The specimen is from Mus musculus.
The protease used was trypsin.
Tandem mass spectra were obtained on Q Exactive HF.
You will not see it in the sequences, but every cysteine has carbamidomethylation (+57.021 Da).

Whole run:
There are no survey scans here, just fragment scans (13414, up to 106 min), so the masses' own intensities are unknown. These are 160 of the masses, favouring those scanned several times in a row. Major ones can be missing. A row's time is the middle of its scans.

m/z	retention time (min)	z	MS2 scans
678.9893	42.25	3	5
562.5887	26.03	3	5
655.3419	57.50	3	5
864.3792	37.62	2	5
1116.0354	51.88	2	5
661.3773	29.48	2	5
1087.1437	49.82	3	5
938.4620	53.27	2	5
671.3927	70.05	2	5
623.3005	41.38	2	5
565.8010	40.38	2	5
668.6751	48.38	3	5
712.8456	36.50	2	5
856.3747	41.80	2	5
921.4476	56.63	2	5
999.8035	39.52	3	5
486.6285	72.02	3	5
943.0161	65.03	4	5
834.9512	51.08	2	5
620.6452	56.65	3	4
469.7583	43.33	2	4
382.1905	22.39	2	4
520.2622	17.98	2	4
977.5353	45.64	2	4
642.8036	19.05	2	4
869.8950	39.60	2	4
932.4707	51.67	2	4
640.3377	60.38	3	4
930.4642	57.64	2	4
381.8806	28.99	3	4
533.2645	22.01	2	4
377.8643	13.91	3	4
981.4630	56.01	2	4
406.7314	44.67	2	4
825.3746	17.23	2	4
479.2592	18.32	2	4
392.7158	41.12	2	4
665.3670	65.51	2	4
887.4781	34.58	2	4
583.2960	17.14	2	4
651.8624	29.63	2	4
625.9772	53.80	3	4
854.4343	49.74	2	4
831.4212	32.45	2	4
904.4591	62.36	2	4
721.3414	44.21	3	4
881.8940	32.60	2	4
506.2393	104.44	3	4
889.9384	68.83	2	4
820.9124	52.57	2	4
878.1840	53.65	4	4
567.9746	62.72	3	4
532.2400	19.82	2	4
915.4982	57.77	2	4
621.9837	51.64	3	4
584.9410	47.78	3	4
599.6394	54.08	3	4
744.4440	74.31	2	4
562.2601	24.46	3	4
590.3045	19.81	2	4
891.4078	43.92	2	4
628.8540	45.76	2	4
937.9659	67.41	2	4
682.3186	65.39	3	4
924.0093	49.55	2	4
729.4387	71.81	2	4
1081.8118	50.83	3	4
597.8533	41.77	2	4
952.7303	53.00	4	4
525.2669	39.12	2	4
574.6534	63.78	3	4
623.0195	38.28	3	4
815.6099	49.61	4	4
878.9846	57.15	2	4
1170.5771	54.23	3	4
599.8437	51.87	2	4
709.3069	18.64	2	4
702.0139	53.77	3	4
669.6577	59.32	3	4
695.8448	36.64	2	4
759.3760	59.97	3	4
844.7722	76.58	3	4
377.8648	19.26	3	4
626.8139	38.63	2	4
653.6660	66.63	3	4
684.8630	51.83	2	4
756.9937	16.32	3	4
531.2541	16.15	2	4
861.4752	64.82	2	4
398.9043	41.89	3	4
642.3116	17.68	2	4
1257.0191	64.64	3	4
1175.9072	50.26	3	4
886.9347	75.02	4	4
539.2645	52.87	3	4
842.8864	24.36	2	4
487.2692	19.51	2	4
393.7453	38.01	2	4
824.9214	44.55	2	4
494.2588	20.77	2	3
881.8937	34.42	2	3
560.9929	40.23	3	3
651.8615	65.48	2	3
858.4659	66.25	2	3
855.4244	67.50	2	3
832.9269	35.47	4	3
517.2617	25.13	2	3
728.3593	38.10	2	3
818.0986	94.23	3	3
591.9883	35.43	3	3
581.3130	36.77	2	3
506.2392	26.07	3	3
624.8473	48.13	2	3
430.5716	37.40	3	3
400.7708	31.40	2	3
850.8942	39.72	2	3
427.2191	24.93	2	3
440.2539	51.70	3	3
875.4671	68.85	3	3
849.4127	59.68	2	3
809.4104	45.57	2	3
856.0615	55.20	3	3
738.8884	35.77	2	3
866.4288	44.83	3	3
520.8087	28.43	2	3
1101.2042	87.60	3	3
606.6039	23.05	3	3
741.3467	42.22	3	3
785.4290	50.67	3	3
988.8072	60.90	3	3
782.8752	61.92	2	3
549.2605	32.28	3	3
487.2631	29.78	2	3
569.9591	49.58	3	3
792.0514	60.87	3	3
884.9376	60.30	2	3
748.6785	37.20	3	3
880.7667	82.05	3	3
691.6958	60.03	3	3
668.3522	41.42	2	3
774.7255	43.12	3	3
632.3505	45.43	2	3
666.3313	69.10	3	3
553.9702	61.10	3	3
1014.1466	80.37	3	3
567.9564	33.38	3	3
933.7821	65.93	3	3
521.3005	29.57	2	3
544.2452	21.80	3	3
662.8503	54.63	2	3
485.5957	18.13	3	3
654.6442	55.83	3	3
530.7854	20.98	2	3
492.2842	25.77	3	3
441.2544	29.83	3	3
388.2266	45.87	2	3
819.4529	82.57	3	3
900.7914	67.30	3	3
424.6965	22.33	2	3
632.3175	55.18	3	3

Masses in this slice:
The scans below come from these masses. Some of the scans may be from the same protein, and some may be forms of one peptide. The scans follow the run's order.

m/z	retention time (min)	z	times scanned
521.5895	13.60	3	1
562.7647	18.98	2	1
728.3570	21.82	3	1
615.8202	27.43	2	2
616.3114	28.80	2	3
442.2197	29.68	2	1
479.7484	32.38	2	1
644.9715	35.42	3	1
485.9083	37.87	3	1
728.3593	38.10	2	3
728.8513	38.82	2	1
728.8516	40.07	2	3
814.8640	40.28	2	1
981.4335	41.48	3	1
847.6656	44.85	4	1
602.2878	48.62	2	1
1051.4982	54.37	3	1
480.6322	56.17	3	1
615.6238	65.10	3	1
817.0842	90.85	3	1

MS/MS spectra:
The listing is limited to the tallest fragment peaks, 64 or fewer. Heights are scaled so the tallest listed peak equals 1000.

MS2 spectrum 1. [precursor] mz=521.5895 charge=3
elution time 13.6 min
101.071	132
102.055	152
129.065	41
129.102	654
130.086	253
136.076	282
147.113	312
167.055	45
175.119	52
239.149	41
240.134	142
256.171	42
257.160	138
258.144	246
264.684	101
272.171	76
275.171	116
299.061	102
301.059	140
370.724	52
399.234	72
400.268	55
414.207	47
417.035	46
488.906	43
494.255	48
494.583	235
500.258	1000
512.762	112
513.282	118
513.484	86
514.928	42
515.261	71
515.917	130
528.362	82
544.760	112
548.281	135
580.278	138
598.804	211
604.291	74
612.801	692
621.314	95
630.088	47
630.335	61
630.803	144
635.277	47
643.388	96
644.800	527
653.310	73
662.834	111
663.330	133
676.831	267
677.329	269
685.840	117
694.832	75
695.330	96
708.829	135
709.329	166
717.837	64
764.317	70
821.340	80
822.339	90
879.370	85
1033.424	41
Fragment assignments:
147.113	y1 +K
275.171	y2 +Q
604.291	y5 +EAE
414.207	b3 +REQ
544.760	b8++
580.278	b9++ +A
644.800	b10++ +E
708.829	b11++ +Q
129.102	y1-H2O
130.086	y1-NH3
257.160	y2-H2O
258.144	y2-NH3
694.832	y11-H2O++
500.258	precursor-CH4SO+++
515.917	precursor-NH3+++
101.071	Imm-Q
102.055	Imm-E
695.330	y11-H2O++ isotope
709.329	b11++ isotope
Leading candidate: REQLM[+15.9949]REEAEQK
Probability correct: 0.99
From: Caprin-1 (Caprin1, Q60865)
Another precursor seems to contribute: GREEYEGPNKKPR, 3+, precursor 520.60. Ions: y1 175.119, y2 272.171, y3 400.268, y4 528.362, b5 635.277, b6 764.317, b7 821.340

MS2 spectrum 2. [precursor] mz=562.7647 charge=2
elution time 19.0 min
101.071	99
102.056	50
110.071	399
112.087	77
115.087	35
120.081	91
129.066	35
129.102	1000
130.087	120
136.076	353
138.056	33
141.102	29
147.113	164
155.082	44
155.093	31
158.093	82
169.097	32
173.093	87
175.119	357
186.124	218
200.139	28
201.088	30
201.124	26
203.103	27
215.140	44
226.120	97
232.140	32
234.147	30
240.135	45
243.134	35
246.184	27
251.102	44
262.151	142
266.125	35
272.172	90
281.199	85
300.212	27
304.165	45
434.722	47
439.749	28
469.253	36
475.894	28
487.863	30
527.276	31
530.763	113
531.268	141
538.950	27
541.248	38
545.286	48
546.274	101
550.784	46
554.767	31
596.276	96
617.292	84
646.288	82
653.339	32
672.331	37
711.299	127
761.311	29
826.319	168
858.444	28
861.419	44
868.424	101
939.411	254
Fragment assignments:
175.119	y1 +R
304.165	y2 +E
596.276	y4 +YQ[+0.9840]
711.299	y5 +D
826.319	y6 +D
939.411	y7 +L
186.124	b2 +GK
158.093	y1-NH3
169.097	b2-NH3
281.199	b3-H2O
102.056	Imm-E
112.087	Imm-R-NH3
136.076	Imm-Y
Leading candidate: GKLDDYQ[+0.9840]ER
Probability correct: 0.98
From: Caprin-1 (Caprin1, Q60865)

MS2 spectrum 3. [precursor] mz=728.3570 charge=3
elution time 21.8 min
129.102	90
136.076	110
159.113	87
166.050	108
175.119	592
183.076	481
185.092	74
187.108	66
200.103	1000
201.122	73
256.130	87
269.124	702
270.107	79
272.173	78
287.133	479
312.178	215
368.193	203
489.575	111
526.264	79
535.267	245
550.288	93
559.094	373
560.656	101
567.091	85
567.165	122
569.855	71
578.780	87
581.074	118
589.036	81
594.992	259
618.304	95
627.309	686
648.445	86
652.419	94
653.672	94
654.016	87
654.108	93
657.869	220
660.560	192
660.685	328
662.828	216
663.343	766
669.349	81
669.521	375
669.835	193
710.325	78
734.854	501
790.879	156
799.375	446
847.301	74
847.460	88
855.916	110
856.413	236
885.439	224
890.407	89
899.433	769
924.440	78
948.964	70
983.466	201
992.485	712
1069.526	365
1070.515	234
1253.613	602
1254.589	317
Fragment assignments:
175.119	y1 +R
312.178	y2 +H
550.288	y4 +TH
885.439	y7 +PTH
1069.526	y9 +PS
535.267	y9++
578.780	y10++ +S
1253.613	y11 +P
627.309	y11++
662.828	y12++ +A
734.854	y14++ +GS
799.375	y15++ +E
855.916	y16++ +L
899.433	y17++ +S
948.964	y18++ +V
992.485	y19++ +S
200.103	b2 +AQ
287.133	b3 +S
526.264	y9-H2O++
618.304	y11-H2O++
183.076	b2-NH3
269.124	b3-H2O
270.107	b3-NH3
368.193	b4-H2O
159.113	int(SV-CO)
185.092	int(PS)
187.108	int(SV)
201.122	int(SL)
256.130	int(SAP)
Leading candidate: AQSVSLEGSAPSPSPTHTHHR
Probability correct: 0.99
From: RAS guanyl-releasing protein 2 (Rasgrp2, Q9QUG9)

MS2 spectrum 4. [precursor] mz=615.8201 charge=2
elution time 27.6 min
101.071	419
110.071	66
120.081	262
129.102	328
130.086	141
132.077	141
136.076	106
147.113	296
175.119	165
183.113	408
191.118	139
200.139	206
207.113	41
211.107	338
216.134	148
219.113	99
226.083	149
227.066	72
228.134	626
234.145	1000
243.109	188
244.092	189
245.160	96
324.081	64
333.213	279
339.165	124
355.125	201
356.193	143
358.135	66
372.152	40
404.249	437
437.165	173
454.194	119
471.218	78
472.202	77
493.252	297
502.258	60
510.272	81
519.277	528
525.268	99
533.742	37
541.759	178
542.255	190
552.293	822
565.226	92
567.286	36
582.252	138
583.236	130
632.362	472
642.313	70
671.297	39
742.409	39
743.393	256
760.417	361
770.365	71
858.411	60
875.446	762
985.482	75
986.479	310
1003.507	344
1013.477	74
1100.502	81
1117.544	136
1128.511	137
Fragment assignments:
147.113	y1 +K
234.145	y2 +S
333.213	y3 +V
404.249	y4 +A
519.277	y5 +D
632.362	y6 +L
760.417	y7 +Q
875.446	y8 +D
1003.507	y9 +Q
502.258	y9++
1117.544	y10 +N
228.134	b2 +LN
356.193	b3 +Q
471.218	b4 +D
129.102	y1-H2O
130.086	y1-NH3
216.134	y2-H2O
742.409	y7-H2O
743.393	y7-NH3
858.411	y8-NH3
986.479	y9-NH3
493.252	y9-H2O++
211.107	b2-NH3
339.165	b3-NH3
454.194	b4-NH3
582.252	b5-NH3
200.139	a2
243.109	int(NQ)
244.092	int(QD)
358.135	int(NQD)
372.152	int(QDQ)
472.202	int(DQLD)
101.071	Imm-Q
Leading candidate: LNQDQLDAVSK
Probability correct: 0.99
From: Caprin-1 (Caprin1, Q60865)

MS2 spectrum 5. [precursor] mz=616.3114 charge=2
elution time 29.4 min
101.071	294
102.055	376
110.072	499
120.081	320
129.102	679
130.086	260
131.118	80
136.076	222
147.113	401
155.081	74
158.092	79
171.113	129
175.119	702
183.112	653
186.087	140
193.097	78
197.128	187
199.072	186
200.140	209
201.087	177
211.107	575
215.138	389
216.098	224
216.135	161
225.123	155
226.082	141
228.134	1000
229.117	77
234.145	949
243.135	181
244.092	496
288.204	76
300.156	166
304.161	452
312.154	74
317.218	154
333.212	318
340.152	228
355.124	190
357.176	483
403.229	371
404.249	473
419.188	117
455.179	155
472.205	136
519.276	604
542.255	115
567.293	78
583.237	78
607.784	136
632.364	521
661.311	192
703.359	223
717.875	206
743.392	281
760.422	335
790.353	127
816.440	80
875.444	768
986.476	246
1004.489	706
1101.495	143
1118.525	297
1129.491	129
Compared with scan 4, this peptide measures about 0.98 Da heavier. Recurring here: that scan's y1, y2, y3, y4, y5, y6, y7 and y8. Moved by the same mass: that scan's b3 to 357.176, b4 to 472.205, y9 to 1004.489, y10 to 1118.525.
Fragment assignments:
147.113	y1 +K
234.145	y2 +S
333.212	y3 +V
404.249	y4 +A
519.276	y5 +D
632.364	y6 +L
760.422	y7 +Q
875.444	y8 +D
1004.489	y9 +Q[+0.9840]
1118.525	y10 +N
228.134	b2 +LN
357.176	b3 +Q[+0.9840]
472.205	b4 +D
129.102	y1-H2O
130.086	y1-NH3
216.135	y2-H2O
743.392	y7-NH3
986.476	y9-H2O
1101.495	y10-NH3
211.107	b2-NH3
340.152	b3-NH3
455.179	b4-NH3
583.237	b5-NH3
200.140	a2
171.113	int(AV)
216.098	int(NQ[+0.9840]-CO)
229.117	int(LD)
244.092	int(NQ[+0.9840])
300.156	int(LDA)
101.071	Imm-Q
Leading candidate: LNQ[+0.9840]DQLDAVSK
Probability correct: 0.99
From: Caprin-1 (Caprin1, Q60865)

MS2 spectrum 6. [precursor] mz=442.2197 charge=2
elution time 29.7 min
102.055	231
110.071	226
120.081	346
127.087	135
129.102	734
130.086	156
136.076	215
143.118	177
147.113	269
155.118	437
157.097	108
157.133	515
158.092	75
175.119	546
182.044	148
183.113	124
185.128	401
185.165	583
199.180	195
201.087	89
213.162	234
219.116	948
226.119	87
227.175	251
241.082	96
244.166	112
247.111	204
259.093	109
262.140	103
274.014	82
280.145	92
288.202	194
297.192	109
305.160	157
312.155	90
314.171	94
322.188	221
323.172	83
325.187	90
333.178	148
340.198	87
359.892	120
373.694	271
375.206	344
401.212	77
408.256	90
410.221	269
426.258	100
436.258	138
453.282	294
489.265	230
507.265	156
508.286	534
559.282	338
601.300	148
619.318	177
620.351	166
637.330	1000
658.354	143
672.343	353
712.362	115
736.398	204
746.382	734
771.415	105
Fragment assignments:
175.119	y1 +R
322.188	y2 +F
508.286	y4 +SV
637.330	y5 +E
736.398	y6 +V
247.111	b2 +M[+15.9949]V
158.092	y1-NH3
305.160	y2-NH3
619.318	y5-H2O
183.113	b2-CH4SO
312.155	b3-CH4SO
219.116	a2
410.221	precursor-CH4SO++
102.055	Imm-E
120.081	Imm-F
Leading candidate: M[+15.9949]VESVFR
Probability correct: 0.99
From: RAS guanyl-releasing protein 2 (Rasgrp2, Q9QUG9)
Another precursor seems to contribute: KNPLPPSVGVADK, 3+, precursor 441.25. Ions: y1 147.113, y2 262.140, y3 333.178, b3 340.198, b4 453.282, y5 489.265

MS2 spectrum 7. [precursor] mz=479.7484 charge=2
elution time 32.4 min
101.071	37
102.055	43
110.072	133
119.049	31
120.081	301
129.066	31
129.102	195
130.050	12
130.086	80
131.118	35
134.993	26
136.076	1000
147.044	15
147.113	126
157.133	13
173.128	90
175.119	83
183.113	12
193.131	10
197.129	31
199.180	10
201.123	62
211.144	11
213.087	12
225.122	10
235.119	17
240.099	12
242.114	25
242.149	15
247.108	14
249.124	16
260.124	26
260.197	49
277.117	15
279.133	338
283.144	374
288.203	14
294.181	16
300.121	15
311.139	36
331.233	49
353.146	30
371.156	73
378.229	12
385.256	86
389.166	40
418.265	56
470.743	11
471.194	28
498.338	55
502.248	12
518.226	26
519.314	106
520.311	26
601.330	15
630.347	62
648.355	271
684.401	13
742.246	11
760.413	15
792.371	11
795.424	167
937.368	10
Fragment assignments:
147.113	y1 +K
260.197	y2 +L
331.233	y3 +A
418.265	y4 +S
519.314	y5 +T
648.355	y6 +E
795.424	y7 +F
311.139	b2 +YF
129.102	y1-H2O
130.086	y1-NH3
201.123	y4-NH3++
630.347	y6-H2O
283.144	a2
470.743	precursor-H2O++
242.114	int(TSA-H2O)
249.124	int(FE-CO)
260.124	int(TSA)
277.117	int(FE)
389.166	int(ETSA)
102.055	Imm-E
120.081	Imm-F
136.076	Imm-Y
Leading candidate: YFETSALK
Probability correct: 0.99
From: Microtubule-associated protein 2 (Map2, P20357)

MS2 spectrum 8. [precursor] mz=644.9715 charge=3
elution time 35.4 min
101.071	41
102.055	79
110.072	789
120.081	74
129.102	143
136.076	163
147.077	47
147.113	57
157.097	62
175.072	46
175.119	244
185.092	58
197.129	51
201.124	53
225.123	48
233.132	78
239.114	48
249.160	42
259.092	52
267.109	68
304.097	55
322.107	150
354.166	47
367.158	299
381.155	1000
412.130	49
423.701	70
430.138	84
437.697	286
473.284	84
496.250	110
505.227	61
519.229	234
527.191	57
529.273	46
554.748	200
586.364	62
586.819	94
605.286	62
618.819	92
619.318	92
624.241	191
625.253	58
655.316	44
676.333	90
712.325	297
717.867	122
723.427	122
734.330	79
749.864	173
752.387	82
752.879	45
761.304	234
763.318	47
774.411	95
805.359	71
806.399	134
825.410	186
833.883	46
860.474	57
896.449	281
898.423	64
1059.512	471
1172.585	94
Fragment assignments:
175.119	y1 +R
473.284	y4 +ALN
586.364	y5 +L
723.427	y6 +H
618.819	y10++
676.333	y11++ +D
749.864	y12++ +F
806.399	y13++ +L
175.072	b2 +SS
322.107	b3 +M[+15.9949]
586.819	y10-CH4SO++
717.867	y12-CH4SO++
774.411	y13-CH4SO++
304.097	b3-H2O
147.077	a2
101.071	Imm-Q
110.072	Imm-H
120.081	Imm-F
619.318	y10++ isotope
Leading candidate: SSM[+15.9949]LFDTM[+15.9949]QHHLALNR
Probability correct: 0.99
From: Microtubule-associated protein 1B (Map1b, P14873)

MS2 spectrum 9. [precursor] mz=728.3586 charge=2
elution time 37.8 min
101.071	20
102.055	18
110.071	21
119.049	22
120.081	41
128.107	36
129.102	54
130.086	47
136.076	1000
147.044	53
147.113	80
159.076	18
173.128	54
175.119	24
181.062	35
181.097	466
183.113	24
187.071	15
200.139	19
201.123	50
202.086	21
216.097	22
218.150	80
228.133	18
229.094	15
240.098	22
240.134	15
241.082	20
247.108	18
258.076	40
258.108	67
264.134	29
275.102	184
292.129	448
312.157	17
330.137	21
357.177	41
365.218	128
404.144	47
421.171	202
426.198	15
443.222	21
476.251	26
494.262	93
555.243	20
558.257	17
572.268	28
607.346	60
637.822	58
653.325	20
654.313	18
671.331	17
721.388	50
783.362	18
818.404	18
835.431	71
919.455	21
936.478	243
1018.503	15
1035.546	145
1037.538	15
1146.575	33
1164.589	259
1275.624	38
Fragment assignments:
147.113	y1 +K
218.150	y2 +A
365.218	y3 +F
494.262	y4 +E
607.346	y5 +L
721.388	y6 +N
835.431	y7 +N
936.478	y8 +T
1035.546	y9 +V
1164.589	y10 +E
292.129	b2 +YQ
421.171	b3 +E
129.102	y1-H2O
130.086	y1-NH3
200.139	y2-H2O
201.123	y2-NH3
476.251	y4-H2O
818.404	y7-NH3
919.455	y8-NH3
1146.575	y10-H2O
1275.624	y11-NH3
637.822	y11-H2O++
275.102	b2-NH3
404.144	b3-NH3
264.134	a2
216.097	int(TN)
228.133	int(NL)
229.094	int(NN)
240.098	int(QE-H2O)
258.108	int(QE)
357.177	int(QEV)
443.222	int(TNNL)
101.071	Imm-Q
102.055	Imm-E
120.081	Imm-F
136.076	Imm-Y
Leading candidate: YQEVTNNLEFAK
Probability correct: 0.99
From: Caprin-1 (Caprin1, Q60865)

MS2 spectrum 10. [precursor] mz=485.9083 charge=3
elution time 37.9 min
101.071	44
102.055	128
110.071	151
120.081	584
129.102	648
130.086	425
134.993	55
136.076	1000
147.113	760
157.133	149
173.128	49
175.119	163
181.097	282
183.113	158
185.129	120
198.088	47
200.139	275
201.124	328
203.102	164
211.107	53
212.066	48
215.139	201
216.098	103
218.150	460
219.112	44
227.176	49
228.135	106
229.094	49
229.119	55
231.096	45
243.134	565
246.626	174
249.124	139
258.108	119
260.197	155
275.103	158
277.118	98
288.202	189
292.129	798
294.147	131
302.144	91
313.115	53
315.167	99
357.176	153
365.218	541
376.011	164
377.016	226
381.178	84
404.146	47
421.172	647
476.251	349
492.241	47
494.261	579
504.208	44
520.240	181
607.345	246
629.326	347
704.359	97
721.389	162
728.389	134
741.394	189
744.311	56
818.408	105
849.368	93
The same neutral mass as scan 9, in a different charge state and at about the same time. Shared peaks include that scan's b2, b3, y1, y2, y3, y4, y5 and y6.
Fragment assignments:
147.113	y1 +K
218.150	y2 +A
365.218	y3 +F
183.113	y3++
494.261	y4 +E
607.345	y5 +L
721.389	y6 +N
292.129	b2 +YQ
421.172	b3 +E
520.240	b4 +V
849.368	b7 +TNN
129.102	y1-H2O
130.086	y1-NH3
200.139	y2-H2O
201.124	y2-NH3
476.251	y4-H2O
704.359	y6-NH3
818.408	y7-NH3
275.103	b2-NH3
404.146	b3-NH3
198.088	int(TN-H2O)
211.107	int(EV-H2O)
215.139	int(LE-CO)
216.098	int(TN)
219.112	int(FA)
228.135	int(NL)
229.094	int(NN)
229.119	int(EV)
243.134	int(LE)
249.124	int(EF-CO)
258.108	int(QE)
277.118	int(EF)
315.167	int(VTN)
357.176	int(QEV)
101.071	Imm-Q
102.055	Imm-E
120.081	Imm-F
136.076	Imm-Y
Leading candidate: YQEVTNNLEFAK
Probability correct: 0.99
From: Caprin-1 (Caprin1, Q60865)

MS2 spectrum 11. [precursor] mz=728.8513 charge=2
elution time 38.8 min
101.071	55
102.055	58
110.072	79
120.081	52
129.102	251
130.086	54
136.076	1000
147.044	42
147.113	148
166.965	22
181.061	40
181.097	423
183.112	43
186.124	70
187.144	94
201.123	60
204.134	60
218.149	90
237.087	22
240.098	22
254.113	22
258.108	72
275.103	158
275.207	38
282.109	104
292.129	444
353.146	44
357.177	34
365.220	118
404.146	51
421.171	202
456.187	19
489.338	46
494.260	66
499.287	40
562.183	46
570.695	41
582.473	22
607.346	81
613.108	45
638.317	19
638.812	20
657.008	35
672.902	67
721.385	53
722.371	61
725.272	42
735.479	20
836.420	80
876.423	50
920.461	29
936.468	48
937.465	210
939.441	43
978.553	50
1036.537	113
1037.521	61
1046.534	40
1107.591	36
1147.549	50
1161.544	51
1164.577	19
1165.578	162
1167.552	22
Against scan 10, the neutral mass is about 0.98 Da heavier. The peaks in common include scan 10's b2, b3, y1, y2, y3, y4 and y5. Shifted by that mass: scan 10's y6 to 722.371.
Fragment assignments:
147.113	y1 +K
218.149	y2 +A
365.220	y3 +F
494.260	y4 +E
607.346	y5 +L
722.371	y6 +N[+0.9840]
836.420	y7 +N
937.465	y8 +T
1036.537	y9 +V
1165.578	y10 +E
292.129	b2 +YQ
421.171	b3 +E
129.102	y1-H2O
130.086	y1-NH3
201.123	y2-NH3
1147.549	y10-H2O
638.317	y11-H2O++
638.812	y11-NH3++
275.103	b2-NH3
404.146	b3-NH3
240.098	int(QE-H2O)
258.108	int(QE)
357.177	int(QEV)
101.071	Imm-Q
102.055	Imm-E
120.081	Imm-F
136.076	Imm-Y
Leading candidate: YQEVTNN[+0.9840]LEFAK
Probability correct: 0.60
Also possible: YQEVTN[+0.9840]NLEFAK (0.40)
The peaks do not settle the modification site.
From: Caprin-1 (Caprin1, Q60865)

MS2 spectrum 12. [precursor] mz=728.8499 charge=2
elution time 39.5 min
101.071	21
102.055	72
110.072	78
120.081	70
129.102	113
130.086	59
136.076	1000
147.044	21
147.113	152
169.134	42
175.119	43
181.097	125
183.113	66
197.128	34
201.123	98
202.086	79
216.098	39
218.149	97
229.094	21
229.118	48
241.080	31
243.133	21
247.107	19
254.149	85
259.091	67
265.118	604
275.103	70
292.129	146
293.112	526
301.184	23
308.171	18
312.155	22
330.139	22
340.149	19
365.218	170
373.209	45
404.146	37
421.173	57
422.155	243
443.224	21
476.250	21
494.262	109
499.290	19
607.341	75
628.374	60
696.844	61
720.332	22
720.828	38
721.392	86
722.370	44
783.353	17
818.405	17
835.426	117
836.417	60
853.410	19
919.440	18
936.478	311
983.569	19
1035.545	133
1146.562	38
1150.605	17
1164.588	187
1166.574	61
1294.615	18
Relative to scan 10, the neutral mass is about 0.98 Da heavier. Shared peaks include scan 10's y1, y2, y3, y4, y5 and y6. Moved by the same mass: that scan's b2 to 293.112, b3 to 422.155.
Fragment assignments:
147.113	y1 +K
218.149	y2 +A
365.218	y3 +F
494.262	y4 +E
607.341	y5 +L
721.392	y6 +N
835.426	y7 +N
936.478	y8 +T
1035.545	y9 +V
1164.588	y10 +E
293.112	b2 +YQ[+0.9840]
422.155	b3 +E
129.102	y1-H2O
130.086	y1-NH3
201.123	y2-NH3
476.250	y4-H2O
818.405	y7-NH3
275.103	b2-H2O
404.146	b3-H2O
265.118	a2
720.332	precursor-NH3++
216.098	int(TN)
229.094	int(NN)
229.118	int(EV)
241.080	int(Q[+0.9840]E-H2O)
243.133	int(LE)
259.091	int(Q[+0.9840]E)
330.139	int(TNN)
443.224	int(TNNL)
102.055	Imm-E
120.081	Imm-F
136.076	Imm-Y
720.828	precursor-NH3++ isotope
Leading candidate: YQ[+0.9840]EVTNNLEFAK
Probability correct: 0.98
From: Caprin-1 (Caprin1, Q60865)

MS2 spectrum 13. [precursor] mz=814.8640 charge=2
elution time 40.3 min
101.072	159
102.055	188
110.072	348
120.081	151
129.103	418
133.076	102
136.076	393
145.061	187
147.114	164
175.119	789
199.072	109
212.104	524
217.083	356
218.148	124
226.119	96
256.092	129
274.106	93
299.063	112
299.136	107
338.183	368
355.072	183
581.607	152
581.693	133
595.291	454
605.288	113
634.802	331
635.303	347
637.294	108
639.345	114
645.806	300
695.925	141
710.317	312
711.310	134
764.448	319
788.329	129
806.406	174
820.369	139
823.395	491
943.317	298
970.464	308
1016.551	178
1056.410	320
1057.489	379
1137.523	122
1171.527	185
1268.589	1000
Fragment assignments:
175.119	y1 +R
338.183	y2 +Y
595.291	y4 +QE
710.317	y5 +D
823.395	y6 +L
970.464	y7 +F
1057.489	y8 +S
1171.527	y9 +N
1268.589	y10 +P
634.802	y10++
145.061	b2 +GS
274.106	b3 +E
256.092	b3-H2O
788.329	b8-H2O
199.072	int(SE-H2O)
212.104	int(PN)
217.083	int(SE)
299.136	int(SPN)
101.072	Imm-Q
102.055	Imm-E
120.081	Imm-F
136.076	Imm-Y
635.303	y10++ isotope
Leading candidate: GSESPNSFLDQEYR
Probability correct: 0.99
From: Connector enhancer of kinase suppressor of ras 2 (Cnksr2, Q80YA9)

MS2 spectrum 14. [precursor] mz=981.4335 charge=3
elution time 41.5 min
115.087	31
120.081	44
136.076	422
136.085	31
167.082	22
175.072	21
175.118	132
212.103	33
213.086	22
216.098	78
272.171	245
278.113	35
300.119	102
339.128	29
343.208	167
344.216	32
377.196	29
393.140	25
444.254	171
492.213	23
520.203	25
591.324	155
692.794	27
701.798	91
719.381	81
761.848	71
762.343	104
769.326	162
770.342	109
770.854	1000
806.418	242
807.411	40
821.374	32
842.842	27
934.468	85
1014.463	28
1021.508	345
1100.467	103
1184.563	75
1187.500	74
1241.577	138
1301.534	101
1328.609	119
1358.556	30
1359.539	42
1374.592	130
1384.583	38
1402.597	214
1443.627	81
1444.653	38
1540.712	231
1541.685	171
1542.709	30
Fragment assignments:
175.118	y1 +R
272.171	y2 +P
343.208	y3 +A
444.254	y4 +T
591.324	y5 +F
719.381	y6 +Q
806.418	y7 +S
934.468	y8 +Q
1021.508	y9 +S
1184.563	y10 +Y
1241.577	y11 +G
1328.609	y12 +S
1443.627	y13 +N[+0.9840]
1540.712	y14 +P
770.854	y14++
821.374	y15++ +T
278.113	b3 +GGY
393.140	b4 +D
769.326	b7 +GYR
1100.467	b10 +PSF
1187.500	b11 +S
1301.534	b12 +N
1402.597	b13 +T
701.798	b13++
1384.583	b26++
761.848	y14-H2O++
762.343	y14-NH3++
692.794	b13-H2O++
842.842	b16-NH3++
213.086	int(PN[+0.9840])
216.098	int(NT)
300.119	int(PN[+0.9840]S)
520.203	int(PN[+0.9840]SGY)
120.081	Imm-F
136.076	Imm-Y
Leading candidate: GGYDGYRPSFSNTPN[+0.9840]SGYSQSQFTAPR
Probability correct: 0.98
From: Caprin-1 (Caprin1, Q60865)

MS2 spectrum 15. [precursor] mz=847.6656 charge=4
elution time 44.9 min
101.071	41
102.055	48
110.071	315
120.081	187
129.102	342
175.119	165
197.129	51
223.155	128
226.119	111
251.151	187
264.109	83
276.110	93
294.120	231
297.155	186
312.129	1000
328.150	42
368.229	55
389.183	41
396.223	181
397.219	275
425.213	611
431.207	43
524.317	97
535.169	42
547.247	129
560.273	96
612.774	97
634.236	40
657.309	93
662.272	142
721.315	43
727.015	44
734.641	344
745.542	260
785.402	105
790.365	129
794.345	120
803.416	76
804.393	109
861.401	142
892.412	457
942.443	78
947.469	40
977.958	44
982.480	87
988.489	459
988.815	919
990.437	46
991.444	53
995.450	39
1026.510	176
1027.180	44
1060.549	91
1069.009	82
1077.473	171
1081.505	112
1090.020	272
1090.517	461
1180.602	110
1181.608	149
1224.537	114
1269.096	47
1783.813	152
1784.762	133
Fragment assignments:
175.119	y1 +R
547.247	y4 +ENE
662.272	y5 +D
790.365	y6 +K
861.401	y7 +A
431.207	y7++
990.437	y8 +E
1077.473	y9 +S
1224.537	y10 +F
612.774	y10++
794.345	y13++ +SFE
1783.813	y15 +PV
892.412	y15++
1090.020	y19++
727.015	y19+++
1269.096	y22++ +TEK
988.489	y26+++
312.129	b3 +SSH
425.213	b4 +L
1081.505	b10
294.120	b3-H2O
397.219	a4
197.129	int(VP)
223.155	int(HL-CO)
226.119	int(PQ)
251.151	int(HL)
297.155	int(PQA)
328.150	int(PTE)
396.223	int(PQAV)
560.273	int(PVSFE)
657.309	int(PTEVTE)
101.071	Imm-Q
102.055	Imm-E
110.071	Imm-H
120.081	Imm-F
988.815	y26+++ isotope
991.444	y8 isotope
1090.517	y19++ isotope
Leading candidate: SSHLPTEVTEKPQAVPVSFEFSEAKDENER
Probability correct: 0.99
From: Microtubule-associated protein 1B (Map1b, P14873)

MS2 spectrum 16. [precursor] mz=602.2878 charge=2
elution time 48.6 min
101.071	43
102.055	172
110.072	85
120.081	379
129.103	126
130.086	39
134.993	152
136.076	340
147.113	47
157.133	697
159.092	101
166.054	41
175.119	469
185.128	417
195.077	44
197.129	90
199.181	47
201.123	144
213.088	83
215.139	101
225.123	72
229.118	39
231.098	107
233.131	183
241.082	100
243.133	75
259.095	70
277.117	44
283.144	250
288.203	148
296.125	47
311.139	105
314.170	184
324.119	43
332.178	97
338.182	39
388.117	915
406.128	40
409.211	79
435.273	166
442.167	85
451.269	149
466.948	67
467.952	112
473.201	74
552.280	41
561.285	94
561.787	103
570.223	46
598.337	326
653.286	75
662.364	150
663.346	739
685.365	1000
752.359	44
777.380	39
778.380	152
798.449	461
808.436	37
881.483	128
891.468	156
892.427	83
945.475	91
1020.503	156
Fragment assignments:
175.119	y1 +R
288.203	y2 +L
435.273	y3 +F
598.337	y4 +Y
685.365	y5 +S
798.449	y6 +I
945.475	y7 +M[+15.9949]
259.095	b2 +EE
406.128	b3 +M[+15.9949]
881.483	y7-CH4SO
241.082	b2-H2O
388.117	b3-H2O
102.055	a1
231.098	a2
201.123	int(IS)
283.144	int(YF-CO)
311.139	int(YF)
120.081	Imm-F
136.076	Imm-Y
Leading candidate: EEM[+15.9949]ISYFLR
Probability correct: 0.99
From: RAS guanyl-releasing protein 2 (Rasgrp2, Q9QUG9)

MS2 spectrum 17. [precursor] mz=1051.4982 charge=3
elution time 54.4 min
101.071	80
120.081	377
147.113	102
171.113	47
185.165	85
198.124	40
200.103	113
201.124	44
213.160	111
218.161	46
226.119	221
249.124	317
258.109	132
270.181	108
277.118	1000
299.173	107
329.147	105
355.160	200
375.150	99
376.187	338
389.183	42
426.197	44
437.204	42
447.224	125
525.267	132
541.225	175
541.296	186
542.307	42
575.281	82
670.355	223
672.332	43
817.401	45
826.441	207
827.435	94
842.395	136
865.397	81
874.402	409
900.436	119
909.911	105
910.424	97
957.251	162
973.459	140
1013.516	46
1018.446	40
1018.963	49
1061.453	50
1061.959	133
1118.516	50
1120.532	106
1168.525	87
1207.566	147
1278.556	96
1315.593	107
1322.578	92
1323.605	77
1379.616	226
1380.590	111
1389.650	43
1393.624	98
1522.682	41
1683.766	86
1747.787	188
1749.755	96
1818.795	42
Fragment assignments:
147.113	y1 +K
670.355	y6
826.441	y8 +GV
973.459	y9 +M[+15.9949]
1120.532	y10 +F
1207.566	y11 +S
1393.624	y13 +AD
1522.682	y14 +E
1747.787	y16 +PQ
874.402	y16++
909.911	y17++ +A
1061.453	y20++ +SSE
1168.525	y22++ +TL
277.118	b2 +FE
376.187	b3 +V
447.224	b4 +A
575.281	b5 +Q
817.401	b7 +EL
842.395	y16-CH4SO++
865.397	y16-H2O++
900.436	b8-H2O
1013.516	b9-H2O
249.124	a2
171.113	int(VA)
198.124	int(PQ-CO)
200.103	int(AQ)
201.124	int(LS)
226.119	int(PQ)
258.109	int(QE)
299.173	int(VAQ)
329.147	int(AQE)
355.160	int(PQE)
375.150	int(SSEA)
426.197	int(EAPQ)
541.225	int(PQEAD)
101.071	Imm-Q
120.081	Imm-F
Leading candidate: FEVAQELTLSSEAPQEADSFM[+15.9949]GVESGHIK
Probability correct: 0.99
From: Microtubule-associated protein 2 (Map2, P20357)

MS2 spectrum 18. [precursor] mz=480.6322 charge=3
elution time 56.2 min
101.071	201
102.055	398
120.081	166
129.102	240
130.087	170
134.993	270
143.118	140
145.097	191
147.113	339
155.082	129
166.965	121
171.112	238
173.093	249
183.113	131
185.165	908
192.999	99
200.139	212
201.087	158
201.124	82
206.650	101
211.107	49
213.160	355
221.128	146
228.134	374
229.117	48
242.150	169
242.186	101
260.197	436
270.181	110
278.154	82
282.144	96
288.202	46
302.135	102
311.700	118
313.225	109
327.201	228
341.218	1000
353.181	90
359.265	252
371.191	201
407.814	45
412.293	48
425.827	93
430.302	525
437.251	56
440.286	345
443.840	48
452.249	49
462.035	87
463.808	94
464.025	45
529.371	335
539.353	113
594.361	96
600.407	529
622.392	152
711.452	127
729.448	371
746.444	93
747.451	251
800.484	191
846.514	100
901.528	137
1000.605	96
Fragment assignments:
147.113	y1 +K
260.197	y2 +L
359.265	y3 +V
430.302	y4 +A
529.371	y5 +V
600.407	y6 +A
729.448	y7 +E
800.484	y8 +A
901.528	y9 +T
1000.605	y10 +V
213.160	b2 +IV
341.218	b3 +Q
440.286	b4 +V
539.353	b5 +V
129.102	y1-H2O
130.087	y1-NH3
242.186	y2-H2O
412.293	y4-H2O
622.392	b6-H2O
185.165	a2
313.225	a3
143.118	int(AV-CO)
145.097	int(TA-CO)
155.082	int(TA-H2O)
171.112	int(AV)
173.093	int(TA)
183.113	int(VT-H2O)
200.139	int(VQ-CO)
201.087	int(AE)
201.124	int(VT)
228.134	int(VQ)
242.150	int(AVA)
270.181	int(VAV)
302.135	int(TAE)
327.201	int(VQV)
371.191	int(AEAV)
101.071	Imm-Q
102.055	Imm-E
Leading candidate: IVQVVTAEAVAVLK
Probability correct: 0.99
From: Microtubule-associated protein 2 (Map2, P20357)

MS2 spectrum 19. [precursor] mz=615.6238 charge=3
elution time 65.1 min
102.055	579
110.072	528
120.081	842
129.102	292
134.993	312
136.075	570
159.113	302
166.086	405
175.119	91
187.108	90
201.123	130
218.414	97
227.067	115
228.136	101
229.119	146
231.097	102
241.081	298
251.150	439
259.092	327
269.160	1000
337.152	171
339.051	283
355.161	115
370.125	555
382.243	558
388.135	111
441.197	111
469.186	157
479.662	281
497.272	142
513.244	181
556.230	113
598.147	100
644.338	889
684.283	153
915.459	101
Fragment assignments:
269.160	y2 +HL
382.243	y3 +I
497.272	y4 +D
644.338	y5 +F
915.459	y8 +DGV
259.092	b2 +EE
388.135	b3 +E
251.150	y2-H2O
241.081	b2-H2O
370.125	b3-H2O
469.186	b4-H2O
684.283	b6-H2O
102.055	a1
231.097	a2
159.113	int(SV-CO)
187.108	int(SV)
201.123	int(EV-CO)
228.136	int(VQ)
229.119	int(EV)
513.244	int(FDIH)
110.072	Imm-H
120.081	Imm-F
Leading candidate: EEEVQSVEDGVFDIHL
Probability correct: 0.90
From: RAS guanyl-releasing protein 2 (Rasgrp2, Q9QUG9)

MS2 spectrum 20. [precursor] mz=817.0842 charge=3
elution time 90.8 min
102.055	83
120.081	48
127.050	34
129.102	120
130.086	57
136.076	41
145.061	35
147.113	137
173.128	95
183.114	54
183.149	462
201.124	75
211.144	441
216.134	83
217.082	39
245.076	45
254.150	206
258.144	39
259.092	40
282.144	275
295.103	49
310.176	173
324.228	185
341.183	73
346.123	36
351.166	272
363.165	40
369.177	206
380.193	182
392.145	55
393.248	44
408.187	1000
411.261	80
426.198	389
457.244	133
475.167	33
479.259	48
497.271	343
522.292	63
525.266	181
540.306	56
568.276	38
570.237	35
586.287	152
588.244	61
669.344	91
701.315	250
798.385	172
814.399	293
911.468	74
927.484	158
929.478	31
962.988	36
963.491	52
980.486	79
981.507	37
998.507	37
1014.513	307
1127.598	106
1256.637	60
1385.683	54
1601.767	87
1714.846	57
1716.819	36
Fragment assignments:
147.113	y1 +K
310.176	y2 +Y
457.244	y3 +F
586.287	y4 +E
701.315	y5 +D
814.399	y6 +L
927.484	y7 +L
1014.513	y8 +S
1127.598	y9 +L
1256.637	y10 +E
1385.683	y11 +E
1601.767	y13 +SE
1714.846	y14 +L
962.988	y16++ +PI
282.144	b3 +[-17.0265]-QGL
369.177	b4 +S
426.198	b5 +G
525.266	b6 +V
129.102	y1-H2O
130.086	y1-NH3
568.276	y4-H2O
408.187	b5-H2O
254.150	a3
341.183	a4
497.271	a6
127.050	int(SG-H2O)
145.061	int(SG)
173.128	int(LS-CO)
183.114	int(LS-H2O)
183.149	int(PI-CO)
201.124	int(LS)
211.144	int(PI)
217.082	int(SE)
245.076	int(DE)
258.144	int(GLS)
259.092	int(EE)
324.228	int(PIL)
346.123	int(SEE)
392.145	int(DEF)
411.261	int(PILS)
475.167	int(SEEE)
540.306	int(PILSE)
669.344	int(PILSEE)
102.055	Imm-E
120.081	Imm-F
136.076	Imm-Y
963.491	y16++ isotope
Leading candidate: [-17.0265]-QGLSGVPILSEEELSLLDEFYK
Probability correct: 0.99
From: Caprin-1 (Caprin1, Q60865)

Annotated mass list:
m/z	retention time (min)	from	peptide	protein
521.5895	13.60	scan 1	REQLM[+15.9949]REEAEQK	Caprin1
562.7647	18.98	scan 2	GKLDDYQ[+0.9840]ER	Caprin1
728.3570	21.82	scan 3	AQSVSLEGSAPSPSPTHTHHR	Rasgrp2
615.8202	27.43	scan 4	LNQDQLDAVSK	Caprin1
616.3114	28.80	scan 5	LNQ[+0.9840]DQLDAVSK	Caprin1
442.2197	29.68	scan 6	M[+15.9949]VESVFR	Rasgrp2
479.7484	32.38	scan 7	YFETSALK	Map2
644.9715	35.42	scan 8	SSM[+15.9949]LFDTM[+15.9949]QHHLALNR	Map1b
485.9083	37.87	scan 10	YQEVTNNLEFAK	Caprin1
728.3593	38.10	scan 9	YQEVTNNLEFAK	Caprin1
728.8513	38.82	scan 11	YQEVTNN[+0.9840]LEFAK (site uncertain)	Caprin1
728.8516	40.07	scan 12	YQ[+0.9840]EVTNNLEFAK	Caprin1
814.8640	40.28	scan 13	GSESPNSFLDQEYR	Cnksr2
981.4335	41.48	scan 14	GGYDGYRPSFSNTPN[+0.9840]SGYSQSQFTAPR	Caprin1
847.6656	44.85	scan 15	SSHLPTEVTEKPQAVPVSFEFSEAKDENER	Map1b
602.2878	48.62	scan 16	EEM[+15.9949]ISYFLR	Rasgrp2
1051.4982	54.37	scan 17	FEVAQELTLSSEAPQEADSFM[+15.9949]GVESGHIK	Map2
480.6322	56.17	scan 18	IVQVVTAEAVAVLK	Map2
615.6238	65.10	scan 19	EEEVQSVEDGVFDIHL	Rasgrp2
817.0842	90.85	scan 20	[-17.0265]-QGLSGVPILSEEELSLLDEFYK	Caprin1

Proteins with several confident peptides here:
- Scans 1, 2, 4, 5, 9, 10, 11, 12, 14 and 20: 6 peptides of Caprin-1 (Caprin1, Q60865). These scans cover residues 71-79, 86-108, 131-142, 168-189 and 632-658 of its 707 residues.
- Scans 3, 6, 16 and 19: 4 peptides of RAS guanyl-releasing protein 2 (Rasgrp2, Q9QUG9). These scans cover residues 430-436, 478-486, 552-572 and 593-608 of its 608 residues.
- Scans 7, 17 and 18: 3 peptides of Microtubule-associated protein 2 (Map2, P20357). These scans cover residues 94-107, 570-577 and 1078-1106 of its 1828 residues.
- Scans 8 and 15: 2 peptides of Microtubule-associated protein 1B (Map1b, P14873). These scans cover residues 1340-1369 and 1830-1845 of its 2464 residues.